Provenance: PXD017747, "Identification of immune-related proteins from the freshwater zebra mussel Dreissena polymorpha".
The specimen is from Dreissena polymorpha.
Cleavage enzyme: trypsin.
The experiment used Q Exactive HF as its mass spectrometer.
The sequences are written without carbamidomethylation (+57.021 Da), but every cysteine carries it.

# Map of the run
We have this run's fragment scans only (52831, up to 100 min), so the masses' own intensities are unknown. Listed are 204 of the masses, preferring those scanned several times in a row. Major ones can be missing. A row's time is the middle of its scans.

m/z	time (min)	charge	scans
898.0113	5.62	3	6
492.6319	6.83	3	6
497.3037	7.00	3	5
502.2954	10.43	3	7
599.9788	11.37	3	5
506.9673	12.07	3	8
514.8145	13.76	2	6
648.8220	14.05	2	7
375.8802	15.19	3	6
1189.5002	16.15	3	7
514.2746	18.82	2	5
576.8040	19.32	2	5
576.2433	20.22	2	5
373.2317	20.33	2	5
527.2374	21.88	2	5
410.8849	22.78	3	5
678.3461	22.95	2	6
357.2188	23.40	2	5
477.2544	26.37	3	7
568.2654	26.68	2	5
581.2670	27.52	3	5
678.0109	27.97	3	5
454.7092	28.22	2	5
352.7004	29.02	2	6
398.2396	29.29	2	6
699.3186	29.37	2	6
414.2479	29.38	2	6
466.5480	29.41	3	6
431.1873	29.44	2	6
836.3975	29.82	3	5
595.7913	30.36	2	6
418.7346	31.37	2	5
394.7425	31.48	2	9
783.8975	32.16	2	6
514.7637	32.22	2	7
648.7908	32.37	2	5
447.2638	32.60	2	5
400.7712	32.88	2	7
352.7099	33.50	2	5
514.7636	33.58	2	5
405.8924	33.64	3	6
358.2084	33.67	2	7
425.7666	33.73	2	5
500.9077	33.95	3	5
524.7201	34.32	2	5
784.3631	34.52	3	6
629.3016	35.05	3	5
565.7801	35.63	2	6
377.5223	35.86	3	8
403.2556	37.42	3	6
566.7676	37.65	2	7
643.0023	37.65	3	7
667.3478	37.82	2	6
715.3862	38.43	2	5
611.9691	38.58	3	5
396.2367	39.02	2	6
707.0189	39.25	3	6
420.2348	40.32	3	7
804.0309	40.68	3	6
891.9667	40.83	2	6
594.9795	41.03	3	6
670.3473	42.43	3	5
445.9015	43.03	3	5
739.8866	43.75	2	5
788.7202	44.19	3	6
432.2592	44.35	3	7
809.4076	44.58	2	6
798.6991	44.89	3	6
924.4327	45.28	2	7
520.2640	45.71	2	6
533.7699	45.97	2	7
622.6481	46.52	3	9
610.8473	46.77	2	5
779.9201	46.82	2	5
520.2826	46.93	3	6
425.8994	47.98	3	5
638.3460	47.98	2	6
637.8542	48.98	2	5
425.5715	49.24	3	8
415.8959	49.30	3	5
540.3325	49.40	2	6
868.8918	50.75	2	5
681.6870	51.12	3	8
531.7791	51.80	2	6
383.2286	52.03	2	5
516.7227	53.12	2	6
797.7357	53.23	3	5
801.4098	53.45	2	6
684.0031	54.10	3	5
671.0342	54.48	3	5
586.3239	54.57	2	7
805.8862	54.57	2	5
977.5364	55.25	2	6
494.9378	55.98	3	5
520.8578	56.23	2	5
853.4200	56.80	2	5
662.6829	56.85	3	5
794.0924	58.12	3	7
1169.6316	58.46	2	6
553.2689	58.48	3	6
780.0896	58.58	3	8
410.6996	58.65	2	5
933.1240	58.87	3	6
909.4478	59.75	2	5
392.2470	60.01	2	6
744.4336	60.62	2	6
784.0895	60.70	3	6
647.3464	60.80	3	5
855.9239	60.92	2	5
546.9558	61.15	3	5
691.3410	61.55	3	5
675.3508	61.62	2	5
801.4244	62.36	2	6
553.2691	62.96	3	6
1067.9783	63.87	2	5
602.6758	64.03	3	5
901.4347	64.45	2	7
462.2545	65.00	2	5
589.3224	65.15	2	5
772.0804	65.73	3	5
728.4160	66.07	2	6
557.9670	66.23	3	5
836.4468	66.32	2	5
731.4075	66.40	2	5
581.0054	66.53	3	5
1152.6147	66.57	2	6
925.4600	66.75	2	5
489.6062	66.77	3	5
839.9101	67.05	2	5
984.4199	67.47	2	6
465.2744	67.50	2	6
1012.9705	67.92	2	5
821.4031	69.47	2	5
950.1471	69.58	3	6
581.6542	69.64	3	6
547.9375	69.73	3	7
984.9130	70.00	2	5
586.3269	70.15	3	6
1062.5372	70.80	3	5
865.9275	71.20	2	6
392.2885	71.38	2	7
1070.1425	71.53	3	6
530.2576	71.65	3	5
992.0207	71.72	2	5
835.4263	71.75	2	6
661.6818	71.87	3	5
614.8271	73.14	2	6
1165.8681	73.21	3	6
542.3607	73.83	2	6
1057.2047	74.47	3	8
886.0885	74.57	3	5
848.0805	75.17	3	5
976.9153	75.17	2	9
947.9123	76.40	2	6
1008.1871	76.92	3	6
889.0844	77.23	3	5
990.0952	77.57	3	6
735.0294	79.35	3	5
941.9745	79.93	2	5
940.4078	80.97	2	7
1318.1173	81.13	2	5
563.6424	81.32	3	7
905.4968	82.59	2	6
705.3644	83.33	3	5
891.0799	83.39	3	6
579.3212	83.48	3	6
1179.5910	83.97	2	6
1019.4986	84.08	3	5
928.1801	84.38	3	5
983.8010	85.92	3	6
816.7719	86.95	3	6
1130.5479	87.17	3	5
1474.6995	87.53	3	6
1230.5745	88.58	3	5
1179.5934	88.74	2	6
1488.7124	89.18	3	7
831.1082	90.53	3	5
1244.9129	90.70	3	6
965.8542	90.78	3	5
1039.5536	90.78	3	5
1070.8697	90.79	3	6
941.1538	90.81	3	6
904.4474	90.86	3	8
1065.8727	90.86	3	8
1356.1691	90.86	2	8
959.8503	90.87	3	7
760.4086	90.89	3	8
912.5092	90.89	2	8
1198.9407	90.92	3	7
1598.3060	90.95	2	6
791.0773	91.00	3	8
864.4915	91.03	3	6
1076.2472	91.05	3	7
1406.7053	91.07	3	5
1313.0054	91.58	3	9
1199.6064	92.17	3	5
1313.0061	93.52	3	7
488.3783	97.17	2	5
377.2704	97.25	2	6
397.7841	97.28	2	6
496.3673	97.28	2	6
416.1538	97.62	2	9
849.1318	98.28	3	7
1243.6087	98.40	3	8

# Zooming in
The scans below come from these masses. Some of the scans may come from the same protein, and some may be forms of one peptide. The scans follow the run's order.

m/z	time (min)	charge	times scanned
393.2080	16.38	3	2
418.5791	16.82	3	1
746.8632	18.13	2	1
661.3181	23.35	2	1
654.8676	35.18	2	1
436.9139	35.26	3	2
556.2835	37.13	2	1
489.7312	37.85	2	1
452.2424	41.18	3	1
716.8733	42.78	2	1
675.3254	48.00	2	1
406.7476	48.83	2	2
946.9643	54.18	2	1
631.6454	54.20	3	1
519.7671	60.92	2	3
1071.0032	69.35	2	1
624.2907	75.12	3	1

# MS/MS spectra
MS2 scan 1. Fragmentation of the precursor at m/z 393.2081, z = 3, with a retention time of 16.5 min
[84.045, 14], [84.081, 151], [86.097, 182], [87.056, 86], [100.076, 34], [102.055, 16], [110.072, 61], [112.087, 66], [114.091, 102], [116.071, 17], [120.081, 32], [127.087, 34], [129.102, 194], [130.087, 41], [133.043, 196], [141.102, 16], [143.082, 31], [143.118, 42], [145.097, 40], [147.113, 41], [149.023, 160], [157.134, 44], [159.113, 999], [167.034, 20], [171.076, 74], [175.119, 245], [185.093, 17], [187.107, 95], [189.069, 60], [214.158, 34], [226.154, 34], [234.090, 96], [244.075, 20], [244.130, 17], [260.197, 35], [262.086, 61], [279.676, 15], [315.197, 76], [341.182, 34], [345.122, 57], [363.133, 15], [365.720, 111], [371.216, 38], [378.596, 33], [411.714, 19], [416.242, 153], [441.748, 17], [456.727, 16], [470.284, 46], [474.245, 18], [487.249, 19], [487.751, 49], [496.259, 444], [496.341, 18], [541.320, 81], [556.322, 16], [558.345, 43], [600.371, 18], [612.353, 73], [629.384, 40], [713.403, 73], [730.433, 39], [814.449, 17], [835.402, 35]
Sequences that fit:
#1 SVCTTAAVGRR (0.99)
Source protein: Salivary lipocalin (DPMN_165829, A0A9D4IX11)
Annotated peaks:
R-NH3 immonium	112.087
C(cam) immonium	133.043
int. AA	143.082
a2	159.113
y1	175.119
b2	187.107
int. CT-CO	234.090
int. CT-H2O	244.075
int. TAA	244.130
int. CT	262.086
y5 2+	279.676
y6 2+	315.197
int. CTT-H2O	345.122
int. CTT	363.133
y7 2+	365.720
y3-NH3	371.216
y8 2+	416.242
y4-NH3	470.284
y9-H2O 2+	487.249
y9-NH3 2+	487.751
y9 2+	496.259
y5-NH3	541.320
y5	558.345
y6-NH3	612.353
y6	629.384
y7-NH3	713.403
y7	730.433
y8-NH3	814.449

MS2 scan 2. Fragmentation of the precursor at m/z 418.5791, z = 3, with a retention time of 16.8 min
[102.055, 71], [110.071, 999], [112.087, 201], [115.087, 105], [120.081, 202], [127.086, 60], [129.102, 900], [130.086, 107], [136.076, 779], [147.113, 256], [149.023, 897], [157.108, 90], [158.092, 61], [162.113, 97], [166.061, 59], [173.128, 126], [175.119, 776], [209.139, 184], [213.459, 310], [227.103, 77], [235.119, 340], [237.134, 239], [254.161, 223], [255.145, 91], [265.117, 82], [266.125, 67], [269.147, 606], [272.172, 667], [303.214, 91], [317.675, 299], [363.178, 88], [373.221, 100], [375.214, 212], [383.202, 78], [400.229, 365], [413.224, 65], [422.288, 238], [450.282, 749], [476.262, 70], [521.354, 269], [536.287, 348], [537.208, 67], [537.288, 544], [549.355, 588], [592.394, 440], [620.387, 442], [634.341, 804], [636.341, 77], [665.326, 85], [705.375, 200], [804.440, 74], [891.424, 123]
Sequences that fit:
#1 RPPVVAPHQPR (0.99)
Source protein: Lipase maturation factor 2 (DPMN_000918, A0A9D4MKP8)
Annotated peaks:
H immonium	110.071
R-NH3 immonium	112.087
y1-H2O	157.108
y1-NH3	158.092
y1	175.119
int. PH	235.119
b2-NH3	237.134
b2	254.161
y2-NH3	255.145
int. HQ	266.125
y4 2+	269.147
y2	272.172
y5 2+	317.675
int. PHQ	363.178
y3-NH3	383.202
y3	400.229
a4	422.288
b4	450.282
a5	521.354
y4	537.288
b5	549.355
a6	592.394
b6	620.387
y5	634.341
y6	705.375
y7	804.440

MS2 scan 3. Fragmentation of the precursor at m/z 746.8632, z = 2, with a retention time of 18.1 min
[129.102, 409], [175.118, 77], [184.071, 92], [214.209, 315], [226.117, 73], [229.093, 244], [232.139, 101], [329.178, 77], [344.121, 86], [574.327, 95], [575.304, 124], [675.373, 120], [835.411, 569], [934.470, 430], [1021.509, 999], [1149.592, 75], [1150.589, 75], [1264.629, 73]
Sequences that fit:
#1 NNDKSVCTTAAVGR (0.99)
Source protein: Salivary lipocalin (DPMN_165829, A0A9D4IX11)
Annotated peaks:
y1	175.118
b2	229.093
y2	232.139
b3	344.121
y6	574.327
y11 2+	575.304
y7	675.373
y8	835.411
y9	934.470
y10	1021.509
y11	1149.592
y11 M+1	1150.589
y12	1264.629

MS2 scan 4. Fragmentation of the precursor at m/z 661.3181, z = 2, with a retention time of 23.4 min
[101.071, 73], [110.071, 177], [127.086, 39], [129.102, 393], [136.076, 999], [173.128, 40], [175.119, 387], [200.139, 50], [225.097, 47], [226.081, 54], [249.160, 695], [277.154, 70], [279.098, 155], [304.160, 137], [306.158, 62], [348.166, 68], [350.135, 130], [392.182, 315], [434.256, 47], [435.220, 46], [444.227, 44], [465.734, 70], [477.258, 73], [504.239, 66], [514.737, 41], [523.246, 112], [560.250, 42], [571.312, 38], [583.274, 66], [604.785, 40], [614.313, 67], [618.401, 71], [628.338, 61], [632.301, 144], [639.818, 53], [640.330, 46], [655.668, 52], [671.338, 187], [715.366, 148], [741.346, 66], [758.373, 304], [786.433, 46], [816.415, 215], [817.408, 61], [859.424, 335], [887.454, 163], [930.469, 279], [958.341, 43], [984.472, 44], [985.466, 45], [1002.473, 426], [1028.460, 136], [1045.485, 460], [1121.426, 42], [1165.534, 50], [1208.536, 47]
Sequences that fit:
#1 IYDATSGHK[Carbamyl]MR (0.85)
Source protein: Salivary lipocalin (DPMN_165829, A0A9D4IX11)
Annotated peaks:
H immonium	110.071
Y immonium	136.076
y1	175.119
a2	249.160
b2	277.154
int. YD	279.098
y2	306.158
int. YDA	350.135
b3	392.182
y8 2+	465.734
y3	477.258
y9-NH3 2+	514.737
y9 2+	523.246
y10 2+	604.785
y4	614.313
y5	671.338
y6-NH3	741.346
y6	758.373
y7	859.424
y8	930.469
y9-NH3	1028.460
y9	1045.485
y10	1208.536

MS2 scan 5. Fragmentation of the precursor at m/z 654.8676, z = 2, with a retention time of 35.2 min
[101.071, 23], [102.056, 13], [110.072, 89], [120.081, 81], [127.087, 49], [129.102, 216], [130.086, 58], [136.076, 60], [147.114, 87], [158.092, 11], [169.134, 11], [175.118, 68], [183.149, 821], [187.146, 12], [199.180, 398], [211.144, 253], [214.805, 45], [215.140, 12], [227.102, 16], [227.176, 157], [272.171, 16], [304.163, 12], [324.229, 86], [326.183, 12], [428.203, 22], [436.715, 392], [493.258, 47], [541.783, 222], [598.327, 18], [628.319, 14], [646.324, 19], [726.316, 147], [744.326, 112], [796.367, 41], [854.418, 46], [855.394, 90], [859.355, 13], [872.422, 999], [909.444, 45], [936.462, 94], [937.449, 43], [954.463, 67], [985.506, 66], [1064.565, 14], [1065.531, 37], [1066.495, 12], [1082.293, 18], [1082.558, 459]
Sequences that fit:
#1 LLPIPERNNDK (0.99)
Source protein: Salivary lipocalin (DPMN_165829, A0A9D4IX11)
Annotated peaks:
E immonium	102.056
y1-H2O	129.102
y1-NH3	130.086
y1	147.114
int. LP-CO	183.149
a2	199.180
int. LP	211.144
int. PE	227.102
b2	227.176
b3	324.229
y7-NH3 2+	428.203
y7 2+	436.715
y8 2+	493.258
y9 2+	541.783
y10 2+	598.327
y5-H2O	628.319
y5	646.324
int. PERNND	726.316
y7-H2O	854.418
y7-NH3	855.394
y7	872.422
y8	985.506
y9-NH3	1065.531
y9	1082.558

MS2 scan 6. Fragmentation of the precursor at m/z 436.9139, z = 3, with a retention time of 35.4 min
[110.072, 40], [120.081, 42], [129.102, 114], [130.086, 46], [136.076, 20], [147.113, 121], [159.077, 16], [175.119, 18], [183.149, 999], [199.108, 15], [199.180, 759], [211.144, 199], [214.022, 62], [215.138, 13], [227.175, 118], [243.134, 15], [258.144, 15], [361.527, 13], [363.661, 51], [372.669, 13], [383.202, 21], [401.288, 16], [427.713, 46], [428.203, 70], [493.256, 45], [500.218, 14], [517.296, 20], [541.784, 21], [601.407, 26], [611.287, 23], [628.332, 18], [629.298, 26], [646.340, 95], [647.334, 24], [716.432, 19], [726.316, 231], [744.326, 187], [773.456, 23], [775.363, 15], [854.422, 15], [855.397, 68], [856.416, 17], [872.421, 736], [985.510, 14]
Same neutral mass as scan 5, in a different charge state and at about the same time. Shared peaks include scan 5's b2, y1, y7, y8, y8 2+ and y9 2+.
Sequences that fit:
#1 LLPIPERNNDK (0.99)
Source protein: Salivary lipocalin (DPMN_165829, A0A9D4IX11)
Annotated peaks:
y1-H2O	129.102
y1-NH3	130.086
y1	147.113
int. LP-CO	183.149
a2	199.180
int. LP	211.144
b2	227.175
int. PER	383.202
y7-H2O 2+	427.713
y7-NH3 2+	428.203
y8 2+	493.256
int. RNND	500.218
y9 2+	541.784
int. PERNN	611.287
y5-NH3	629.298
int. PERNND	726.316
y6	775.363
y7-H2O	854.422
y7-NH3	855.397
y7	872.421
y8	985.510

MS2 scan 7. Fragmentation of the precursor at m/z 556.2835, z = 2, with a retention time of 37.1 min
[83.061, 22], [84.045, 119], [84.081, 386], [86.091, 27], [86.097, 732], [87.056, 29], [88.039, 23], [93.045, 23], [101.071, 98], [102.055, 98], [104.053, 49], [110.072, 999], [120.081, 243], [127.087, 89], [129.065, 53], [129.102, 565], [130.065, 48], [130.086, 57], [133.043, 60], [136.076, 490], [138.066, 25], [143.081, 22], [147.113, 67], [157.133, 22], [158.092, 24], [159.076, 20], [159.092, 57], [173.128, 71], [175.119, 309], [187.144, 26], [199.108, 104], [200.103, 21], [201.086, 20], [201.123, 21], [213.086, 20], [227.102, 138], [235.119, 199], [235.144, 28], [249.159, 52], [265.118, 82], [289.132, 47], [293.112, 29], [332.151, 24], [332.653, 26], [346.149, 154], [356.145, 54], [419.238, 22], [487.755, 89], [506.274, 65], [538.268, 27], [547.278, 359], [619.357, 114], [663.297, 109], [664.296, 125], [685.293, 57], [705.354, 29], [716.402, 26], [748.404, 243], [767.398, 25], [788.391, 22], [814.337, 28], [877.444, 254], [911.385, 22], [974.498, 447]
Sequences that fit:
#1 HPEELSLMR (0.99)
Source protein: Kindlin-2 N-terminal domain-containing protein (DPMN_096116, A0A9D4LAJ9)
Annotated peaks:
E-H2O immonium	84.045
L/I immonium	86.097
E immonium	102.055
M immonium	104.053
H immonium	110.072
y1-NH3	158.092
int. LS-CO	173.128
y1	175.119
int. PE-CO	199.108
int. LS	201.123
int. PE	227.102
b2	235.119
y2-NH3	289.132
b3-H2O	346.149
int. PEE	356.145
y3	419.238
y8 2+	487.755
y4	506.274
p-H2O 2+	547.278
y5	619.357
y6	748.404
b7-H2O	788.391
y7	877.444
y8	974.498

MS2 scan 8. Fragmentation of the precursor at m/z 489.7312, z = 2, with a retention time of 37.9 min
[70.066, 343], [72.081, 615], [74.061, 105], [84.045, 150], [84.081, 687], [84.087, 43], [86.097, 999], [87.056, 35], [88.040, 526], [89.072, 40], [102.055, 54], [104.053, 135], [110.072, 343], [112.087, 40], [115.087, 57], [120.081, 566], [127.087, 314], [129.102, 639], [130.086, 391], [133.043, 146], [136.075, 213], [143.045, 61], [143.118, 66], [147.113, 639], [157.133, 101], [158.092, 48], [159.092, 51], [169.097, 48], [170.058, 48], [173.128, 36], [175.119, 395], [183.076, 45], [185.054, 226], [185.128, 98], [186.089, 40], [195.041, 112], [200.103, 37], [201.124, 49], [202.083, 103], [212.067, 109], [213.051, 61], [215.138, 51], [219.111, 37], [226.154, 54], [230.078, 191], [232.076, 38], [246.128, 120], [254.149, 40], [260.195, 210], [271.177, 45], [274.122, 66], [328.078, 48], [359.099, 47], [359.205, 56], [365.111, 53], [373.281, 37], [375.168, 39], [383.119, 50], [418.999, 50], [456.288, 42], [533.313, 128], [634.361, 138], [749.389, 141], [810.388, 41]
Sequences that fit:
#1 DNDTCLLK (0.99)
Source protein: Kindlin-2 N-terminal domain-containing protein (DPMN_096116, A0A9D4LAJ9)
Annotated peaks:
T immonium	74.061
K-NH3 immonium	84.081
L/I immonium	86.097
N immonium	87.056
a1	88.040
y1-H2O	129.102
y1-NH3	130.086
C(cam) immonium	133.043
y1	147.113
a2	202.083
b2-H2O	212.067
b2-NH3	213.051
b2	230.078
y2	260.195
b3-NH3	328.078
y3	373.281
int. TCL	375.168
y4	533.313
y5	634.361
y6	749.389

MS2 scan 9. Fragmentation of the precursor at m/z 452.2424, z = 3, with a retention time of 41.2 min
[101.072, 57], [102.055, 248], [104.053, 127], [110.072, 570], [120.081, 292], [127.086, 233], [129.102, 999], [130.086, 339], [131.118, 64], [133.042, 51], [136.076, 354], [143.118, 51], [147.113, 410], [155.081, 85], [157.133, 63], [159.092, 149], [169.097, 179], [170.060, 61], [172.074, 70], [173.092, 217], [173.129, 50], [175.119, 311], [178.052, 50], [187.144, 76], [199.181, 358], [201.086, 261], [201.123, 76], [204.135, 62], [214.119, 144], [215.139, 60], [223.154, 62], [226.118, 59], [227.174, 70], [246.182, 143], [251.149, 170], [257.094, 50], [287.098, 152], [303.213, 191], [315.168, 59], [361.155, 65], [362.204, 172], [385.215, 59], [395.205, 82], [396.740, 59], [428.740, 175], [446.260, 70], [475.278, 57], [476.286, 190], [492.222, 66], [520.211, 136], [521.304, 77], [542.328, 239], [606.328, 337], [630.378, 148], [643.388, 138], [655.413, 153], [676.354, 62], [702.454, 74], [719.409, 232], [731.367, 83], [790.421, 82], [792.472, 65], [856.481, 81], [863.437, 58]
Sequences that fit:
#1 VNGDLHIGGVM[Oxidation]VK (0.99)
Source protein: Kindlin-2 N-terminal domain-containing protein (DPMN_096116, A0A9D4LAJ9)
Annotated peaks:
M immonium	104.053
H immonium	110.072
y1-H2O	129.102
y1-NH3	130.086
y1	147.113
b2	214.119
y2	246.182
int. NGD	287.098
int. GGVM[Oxidation]	361.155
y8-CH4SO 2+	396.740
y8 2+	428.740
y6-CH4SO	542.328
y6	606.328
y7-CH4SO	655.413
y7	719.409
y8-CH4SO	792.472
b9	863.437

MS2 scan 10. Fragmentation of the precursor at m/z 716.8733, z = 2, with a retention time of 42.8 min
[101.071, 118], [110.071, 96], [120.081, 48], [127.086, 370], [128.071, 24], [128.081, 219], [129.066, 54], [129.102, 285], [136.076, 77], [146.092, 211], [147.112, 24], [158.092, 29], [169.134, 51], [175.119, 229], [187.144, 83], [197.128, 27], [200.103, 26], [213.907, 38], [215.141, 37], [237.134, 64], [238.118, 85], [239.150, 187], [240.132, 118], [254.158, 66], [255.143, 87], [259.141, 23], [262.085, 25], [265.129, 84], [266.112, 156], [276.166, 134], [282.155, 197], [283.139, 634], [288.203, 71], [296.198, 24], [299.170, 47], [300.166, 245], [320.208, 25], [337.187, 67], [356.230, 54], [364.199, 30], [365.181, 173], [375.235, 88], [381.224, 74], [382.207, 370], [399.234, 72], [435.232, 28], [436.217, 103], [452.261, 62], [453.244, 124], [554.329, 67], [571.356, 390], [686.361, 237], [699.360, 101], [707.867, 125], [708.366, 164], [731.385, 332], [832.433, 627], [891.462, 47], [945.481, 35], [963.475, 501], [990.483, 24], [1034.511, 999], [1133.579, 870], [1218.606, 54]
Sequences that fit: unassigned

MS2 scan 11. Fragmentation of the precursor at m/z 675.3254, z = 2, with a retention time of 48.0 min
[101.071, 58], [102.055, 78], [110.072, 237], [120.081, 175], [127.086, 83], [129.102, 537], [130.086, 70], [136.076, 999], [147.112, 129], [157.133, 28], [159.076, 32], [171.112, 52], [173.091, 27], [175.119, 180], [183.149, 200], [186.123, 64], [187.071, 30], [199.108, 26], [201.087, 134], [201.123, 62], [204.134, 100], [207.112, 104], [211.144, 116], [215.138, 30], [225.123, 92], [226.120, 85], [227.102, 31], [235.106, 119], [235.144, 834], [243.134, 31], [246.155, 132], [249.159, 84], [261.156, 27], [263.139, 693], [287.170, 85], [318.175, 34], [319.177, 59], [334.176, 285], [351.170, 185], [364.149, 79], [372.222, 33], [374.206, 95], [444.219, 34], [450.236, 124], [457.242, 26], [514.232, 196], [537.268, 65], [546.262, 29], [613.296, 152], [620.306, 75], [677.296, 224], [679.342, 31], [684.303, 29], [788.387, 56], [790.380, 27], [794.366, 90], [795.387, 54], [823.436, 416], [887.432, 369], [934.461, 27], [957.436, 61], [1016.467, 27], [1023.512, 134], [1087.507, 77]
Sequences that fit:
#1 VYAEPIYYM[Oxidation]GK (0.99)
Source protein: Salivary lipocalin (DPMN_165829, A0A9D4IX11)
Annotated peaks:
E immonium	102.055
y1-H2O	129.102
y1-NH3	130.086
Y immonium	136.076
y1	147.112
int. AE-CO	173.091
int. PI-CO	183.149
y2-H2O	186.123
int. EP-CO	199.108
int. AE	201.087
y2	204.134
int. YA-CO	207.112
int. PI	211.144
int. EP	227.102
int. YA	235.106
a2	235.144
b2	263.139
y3-CH4SO	287.170
b3	334.176
y3	351.170
int. YAE	364.149
int. PIY	374.206
y7 2+	444.219
y4-CH4SO	450.236
y4	514.232
int. PIYY	537.268
y5-CH4SO	613.296
y5	677.296
int. PIYYM[Oxidation]	684.303
y6	790.380
y7-CH4SO	823.436
y7	887.432
y8	1016.467
y9-CH4SO	1023.512
y9	1087.507

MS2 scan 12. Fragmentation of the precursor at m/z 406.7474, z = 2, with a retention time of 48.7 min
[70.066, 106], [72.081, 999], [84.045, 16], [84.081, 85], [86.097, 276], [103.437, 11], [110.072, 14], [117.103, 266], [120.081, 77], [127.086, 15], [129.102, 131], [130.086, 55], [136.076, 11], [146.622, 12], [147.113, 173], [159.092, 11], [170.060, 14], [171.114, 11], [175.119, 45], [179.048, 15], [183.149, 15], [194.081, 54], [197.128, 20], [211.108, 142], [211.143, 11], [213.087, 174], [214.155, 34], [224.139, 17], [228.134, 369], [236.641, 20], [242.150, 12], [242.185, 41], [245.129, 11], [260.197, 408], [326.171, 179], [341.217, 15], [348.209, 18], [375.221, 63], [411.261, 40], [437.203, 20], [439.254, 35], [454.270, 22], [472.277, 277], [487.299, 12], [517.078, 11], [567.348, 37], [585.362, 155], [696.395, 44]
Sequences that fit:
#1 VQLPDLK (0.95)
Source protein: Kindlin-2 N-terminal domain-containing protein (DPMN_096116, A0A9D4LAJ9)
Annotated peaks:
P immonium	70.066
V immonium	72.081
Q-NH3 immonium	84.045
K-NH3 immonium	84.081
L/I immonium	86.097
y1-H2O	129.102
y1-NH3	130.086
y1	147.113
int. LP-CO	183.149
b2-NH3	211.108
int. LP	211.143
int. PD	213.087
int. QL-CO	214.155
b2	228.134
y4 2+	236.641
int. QL	242.150
y2-H2O	242.185
y2	260.197
int. LPD	326.171
b3	341.217
y6-H2O 2+	348.209
y3	375.221
int. LPDL	439.254
y4-H2O	454.270
y4	472.277
y5-H2O	567.348
y5	585.362
y6-NH3	696.395

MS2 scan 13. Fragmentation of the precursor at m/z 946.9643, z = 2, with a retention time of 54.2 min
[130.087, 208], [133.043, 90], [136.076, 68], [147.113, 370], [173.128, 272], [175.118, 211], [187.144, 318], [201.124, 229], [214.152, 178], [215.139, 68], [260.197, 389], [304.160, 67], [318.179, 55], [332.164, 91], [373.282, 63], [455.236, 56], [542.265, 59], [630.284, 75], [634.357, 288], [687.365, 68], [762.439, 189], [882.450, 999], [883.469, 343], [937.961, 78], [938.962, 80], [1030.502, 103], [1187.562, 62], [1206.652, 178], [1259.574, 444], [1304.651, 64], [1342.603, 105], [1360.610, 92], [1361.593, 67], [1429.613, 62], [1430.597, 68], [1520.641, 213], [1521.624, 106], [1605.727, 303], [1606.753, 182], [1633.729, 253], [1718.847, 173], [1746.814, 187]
Relative to scan 8, the neutral mass is about 914.47 Da heavier. Recurring here: scan 8's y1, y2, y3 and y5.
Sequences that fit:
#1 SLMEQGLRDNDTCLLK (0.99)
Source protein: Kindlin-2 N-terminal domain-containing protein (DPMN_096116, A0A9D4LAJ9)
Annotated peaks:
y1-NH3	130.087
C(cam) immonium	133.043
y1	147.113
a2	173.128
b2	201.124
y2	260.197
b3	332.164
y3	373.282
b11 2+	630.284
y5	634.357
p-H2O 2+	937.961
b9	1030.502
b11	1259.574
y11	1304.651
b12-H2O	1342.603
b12	1360.610
b13	1520.641
a14	1605.727
b14	1633.729
b15	1746.814
Likely co-fragmented peptide: TITKDELFTIEDSHPQVQIVSHNGK [z=3] - b2 215.139, y3 318.179, y4 455.236, y5 542.265, y11 1206.652

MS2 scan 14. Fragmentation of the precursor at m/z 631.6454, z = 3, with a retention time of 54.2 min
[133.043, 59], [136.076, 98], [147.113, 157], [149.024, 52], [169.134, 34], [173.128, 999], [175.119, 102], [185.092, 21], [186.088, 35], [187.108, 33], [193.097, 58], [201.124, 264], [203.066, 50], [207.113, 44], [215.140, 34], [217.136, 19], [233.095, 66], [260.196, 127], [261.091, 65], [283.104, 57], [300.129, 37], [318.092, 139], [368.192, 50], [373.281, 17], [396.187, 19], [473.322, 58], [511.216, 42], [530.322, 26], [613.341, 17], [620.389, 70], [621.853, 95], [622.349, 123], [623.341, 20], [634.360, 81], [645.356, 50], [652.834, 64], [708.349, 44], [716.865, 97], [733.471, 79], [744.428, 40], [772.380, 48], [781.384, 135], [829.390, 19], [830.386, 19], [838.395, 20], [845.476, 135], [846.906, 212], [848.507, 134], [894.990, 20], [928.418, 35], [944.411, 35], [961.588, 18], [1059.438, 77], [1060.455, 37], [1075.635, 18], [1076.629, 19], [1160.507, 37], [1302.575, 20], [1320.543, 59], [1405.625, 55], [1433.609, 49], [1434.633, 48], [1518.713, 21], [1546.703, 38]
The same neutral mass as scan 13, in a different charge state and at about the same time. The peaks in common include that scan's b2, y1, y2, y3 and y5.
Sequences that fit:
#1 SLMEQGLRDNDTCLLK (0.99)
Source protein: Kindlin-2 N-terminal domain-containing protein (DPMN_096116, A0A9D4LAJ9)
Annotated peaks:
C(cam) immonium	133.043
y1	147.113
a2	173.128
int. QG	186.088
b2	201.124
int. ME-CO	233.095
y2	260.196
int. ME	261.091
y3	373.281
y5	634.360
y11 2+	652.834
y12-NH3 2+	708.349
y12 2+	716.865
y13-H2O 2+	772.380
y13 2+	781.384
y14-NH3 2+	838.395
y14 2+	846.906

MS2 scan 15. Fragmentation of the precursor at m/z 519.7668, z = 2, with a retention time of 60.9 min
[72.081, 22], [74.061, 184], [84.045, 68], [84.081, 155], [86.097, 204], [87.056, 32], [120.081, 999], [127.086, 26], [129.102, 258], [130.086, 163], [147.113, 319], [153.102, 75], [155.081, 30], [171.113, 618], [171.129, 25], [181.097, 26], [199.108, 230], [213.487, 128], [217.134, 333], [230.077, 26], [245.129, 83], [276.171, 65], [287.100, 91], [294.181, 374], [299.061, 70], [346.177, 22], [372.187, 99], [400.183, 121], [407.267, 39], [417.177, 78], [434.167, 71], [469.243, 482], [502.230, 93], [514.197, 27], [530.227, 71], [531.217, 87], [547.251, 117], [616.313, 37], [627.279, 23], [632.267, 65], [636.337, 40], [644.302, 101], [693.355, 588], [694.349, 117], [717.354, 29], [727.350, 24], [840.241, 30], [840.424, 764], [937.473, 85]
Sequences that fit:
#1 TPFGDNIFK (0.99)
Source protein: Salivary lipocalin (DPMN_165829, A0A9D4IX11)
Annotated peaks:
a1	74.061
K-NH3 immonium	84.081
L/I immonium	86.097
N immonium	87.056
F immonium	120.081
y1-H2O	129.102
y1-NH3	130.086
y1	147.113
a2	171.113
b2-H2O	181.097
b2	199.108
int. PF-CO	217.134
int. DN	230.077
int. PF	245.129
y2-H2O	276.171
int. GDN	287.100
y2	294.181
b3	346.177
int. GDNI	400.183
y3	407.267
int. PFGD	417.177
int. FGDN	434.167
y8 2+	469.243
int. PFGDN	531.217
b6	632.267
y5	636.337
int. PFGDNI	644.302
y6	693.355
y7	840.424
y8	937.473

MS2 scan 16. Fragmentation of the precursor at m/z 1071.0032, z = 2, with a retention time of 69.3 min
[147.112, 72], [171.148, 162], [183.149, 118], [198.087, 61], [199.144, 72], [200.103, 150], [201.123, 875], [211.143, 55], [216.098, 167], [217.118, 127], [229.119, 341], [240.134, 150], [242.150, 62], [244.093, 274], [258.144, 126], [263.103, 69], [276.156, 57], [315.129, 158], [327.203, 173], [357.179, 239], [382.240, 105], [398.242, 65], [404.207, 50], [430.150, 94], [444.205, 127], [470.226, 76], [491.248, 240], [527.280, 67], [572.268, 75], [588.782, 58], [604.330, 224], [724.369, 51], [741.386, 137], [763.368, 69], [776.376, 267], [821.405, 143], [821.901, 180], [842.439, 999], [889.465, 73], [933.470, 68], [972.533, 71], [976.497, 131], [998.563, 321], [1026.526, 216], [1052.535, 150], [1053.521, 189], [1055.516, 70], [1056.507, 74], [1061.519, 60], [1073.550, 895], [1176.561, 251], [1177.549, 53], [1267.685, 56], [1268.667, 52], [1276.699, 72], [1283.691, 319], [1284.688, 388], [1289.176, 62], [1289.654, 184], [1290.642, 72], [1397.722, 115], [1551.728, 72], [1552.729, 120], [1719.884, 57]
Sequences that fit:
#1 VVQAEKYDQDLFDAQDLSG (0.98)
Source protein: RRM domain-containing protein (DPMN_160408, A0A9D4EMS3)
Annotated peaks:
a2	171.148
b2	199.144
y3-H2O	258.144
y3	276.156
b3	327.203
b4	398.242
b5	527.280
y6-H2O	572.268
b10 2+	588.782
b13 2+	776.376
b8	933.470
b9	1061.519
b10	1176.561
b11	1289.654
b13	1551.728
b13 M+1	1552.729

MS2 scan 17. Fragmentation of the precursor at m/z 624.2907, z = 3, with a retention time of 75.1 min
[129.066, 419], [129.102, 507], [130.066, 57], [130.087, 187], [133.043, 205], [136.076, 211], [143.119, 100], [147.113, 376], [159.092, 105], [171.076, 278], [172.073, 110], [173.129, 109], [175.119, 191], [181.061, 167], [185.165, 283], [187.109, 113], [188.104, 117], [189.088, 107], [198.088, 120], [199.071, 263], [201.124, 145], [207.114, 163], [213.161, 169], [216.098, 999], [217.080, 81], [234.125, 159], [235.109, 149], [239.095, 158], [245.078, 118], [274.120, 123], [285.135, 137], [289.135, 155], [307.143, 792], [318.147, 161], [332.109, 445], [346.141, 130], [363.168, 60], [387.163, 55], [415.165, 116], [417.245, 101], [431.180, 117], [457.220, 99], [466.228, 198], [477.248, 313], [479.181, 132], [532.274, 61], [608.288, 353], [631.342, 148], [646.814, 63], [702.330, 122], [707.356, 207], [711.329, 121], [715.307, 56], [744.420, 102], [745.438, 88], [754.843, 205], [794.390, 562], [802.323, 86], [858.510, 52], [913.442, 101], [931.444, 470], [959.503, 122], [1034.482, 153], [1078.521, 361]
Sequences that fit:
#1 TNFSEDVFHSVMGLCK (0.90)
Source protein: Kindlin-2 N-terminal domain-containing protein (DPMN_096116, A0A9D4LAJ9)
Annotated peaks:
y1-H2O	129.102
y1-NH3	130.087
C(cam) immonium	133.043
y1	147.113
int. SV	187.109
a2	188.104
int. SE-CO	189.088
b2-H2O	198.088
b2-NH3	199.071
int. FS-CO	207.114
b2	216.098
int. SE	217.080
int. FS	235.109
int. ED	245.078
int. LC	274.120
int. FH	285.135
y2-H2O	289.135
y2	307.143
int. SVM	318.147
int. SED	332.109
b3-NH3	346.141
b3	363.168
int. SEDV	431.180
y8-H2O 2+	457.220
y8 2+	466.228
y4	477.248
y5	608.288
y11 2+	646.814
y12-H2O 2+	702.330
y6	707.356
y12 2+	711.329
y13 2+	754.843
y7	794.390
y8-H2O	913.442
y8	931.444
y9	1078.521

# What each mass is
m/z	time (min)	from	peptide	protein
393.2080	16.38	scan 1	SVCTTAAVGRR	Salivary lipocalin (A0A9D4IX11)
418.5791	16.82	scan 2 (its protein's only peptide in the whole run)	RPPVVAPHQPR	Lipase maturation factor 2 (A0A9D4MKP8) (rests on one peptide)
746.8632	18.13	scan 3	NNDKSVCTTAAVGR	Salivary lipocalin (A0A9D4IX11)
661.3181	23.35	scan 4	IYDATSGHK[Carbamyl]MR	Salivary lipocalin (A0A9D4IX11)
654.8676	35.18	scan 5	LLPIPERNNDK	Salivary lipocalin (A0A9D4IX11)
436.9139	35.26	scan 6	LLPIPERNNDK	Salivary lipocalin (A0A9D4IX11)
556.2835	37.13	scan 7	HPEELSLMR	Kindlin-2 N-terminal domain-containing protein (A0A9D4LAJ9)
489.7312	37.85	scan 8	DNDTCLLK	Kindlin-2 N-terminal domain-containing protein (A0A9D4LAJ9)
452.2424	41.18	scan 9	VNGDLHIGGVM[Oxidation]VK	Kindlin-2 N-terminal domain-containing protein (A0A9D4LAJ9)
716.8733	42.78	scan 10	unassigned	-
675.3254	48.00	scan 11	VYAEPIYYM[Oxidation]GK	Salivary lipocalin (A0A9D4IX11)
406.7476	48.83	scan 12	VQLPDLK	Kindlin-2 N-terminal domain-containing protein (A0A9D4LAJ9)
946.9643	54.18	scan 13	SLMEQGLRDNDTCLLK	Kindlin-2 N-terminal domain-containing protein (A0A9D4LAJ9)
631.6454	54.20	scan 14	SLMEQGLRDNDTCLLK	Kindlin-2 N-terminal domain-containing protein (A0A9D4LAJ9)
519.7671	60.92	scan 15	TPFGDNIFK	Salivary lipocalin (A0A9D4IX11)
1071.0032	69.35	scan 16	VVQAEKYDQDLFDAQDLSG	RRM domain-containing protein (A0A9D4EMS3)
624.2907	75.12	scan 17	TNFSEDVFHSVMGLCK	Kindlin-2 N-terminal domain-containing protein (A0A9D4LAJ9)

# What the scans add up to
- Scans 1, 3, 4, 5, 6, 11 and 15: 6 peptides of Salivary lipocalin (DPMN_165829, A0A9D4IX11). These scans cover residues 79-120 and 125-135 of its 152 residues.
- Scans 7, 8, 9, 12, 13, 14 and 17: 6 peptides of Kindlin-2 N-terminal domain-containing protein (DPMN_096116, A0A9D4LAJ9). These scans cover residues 31-43, 97-103, 109-124, 130-138 and 286-301 of its 336 residues.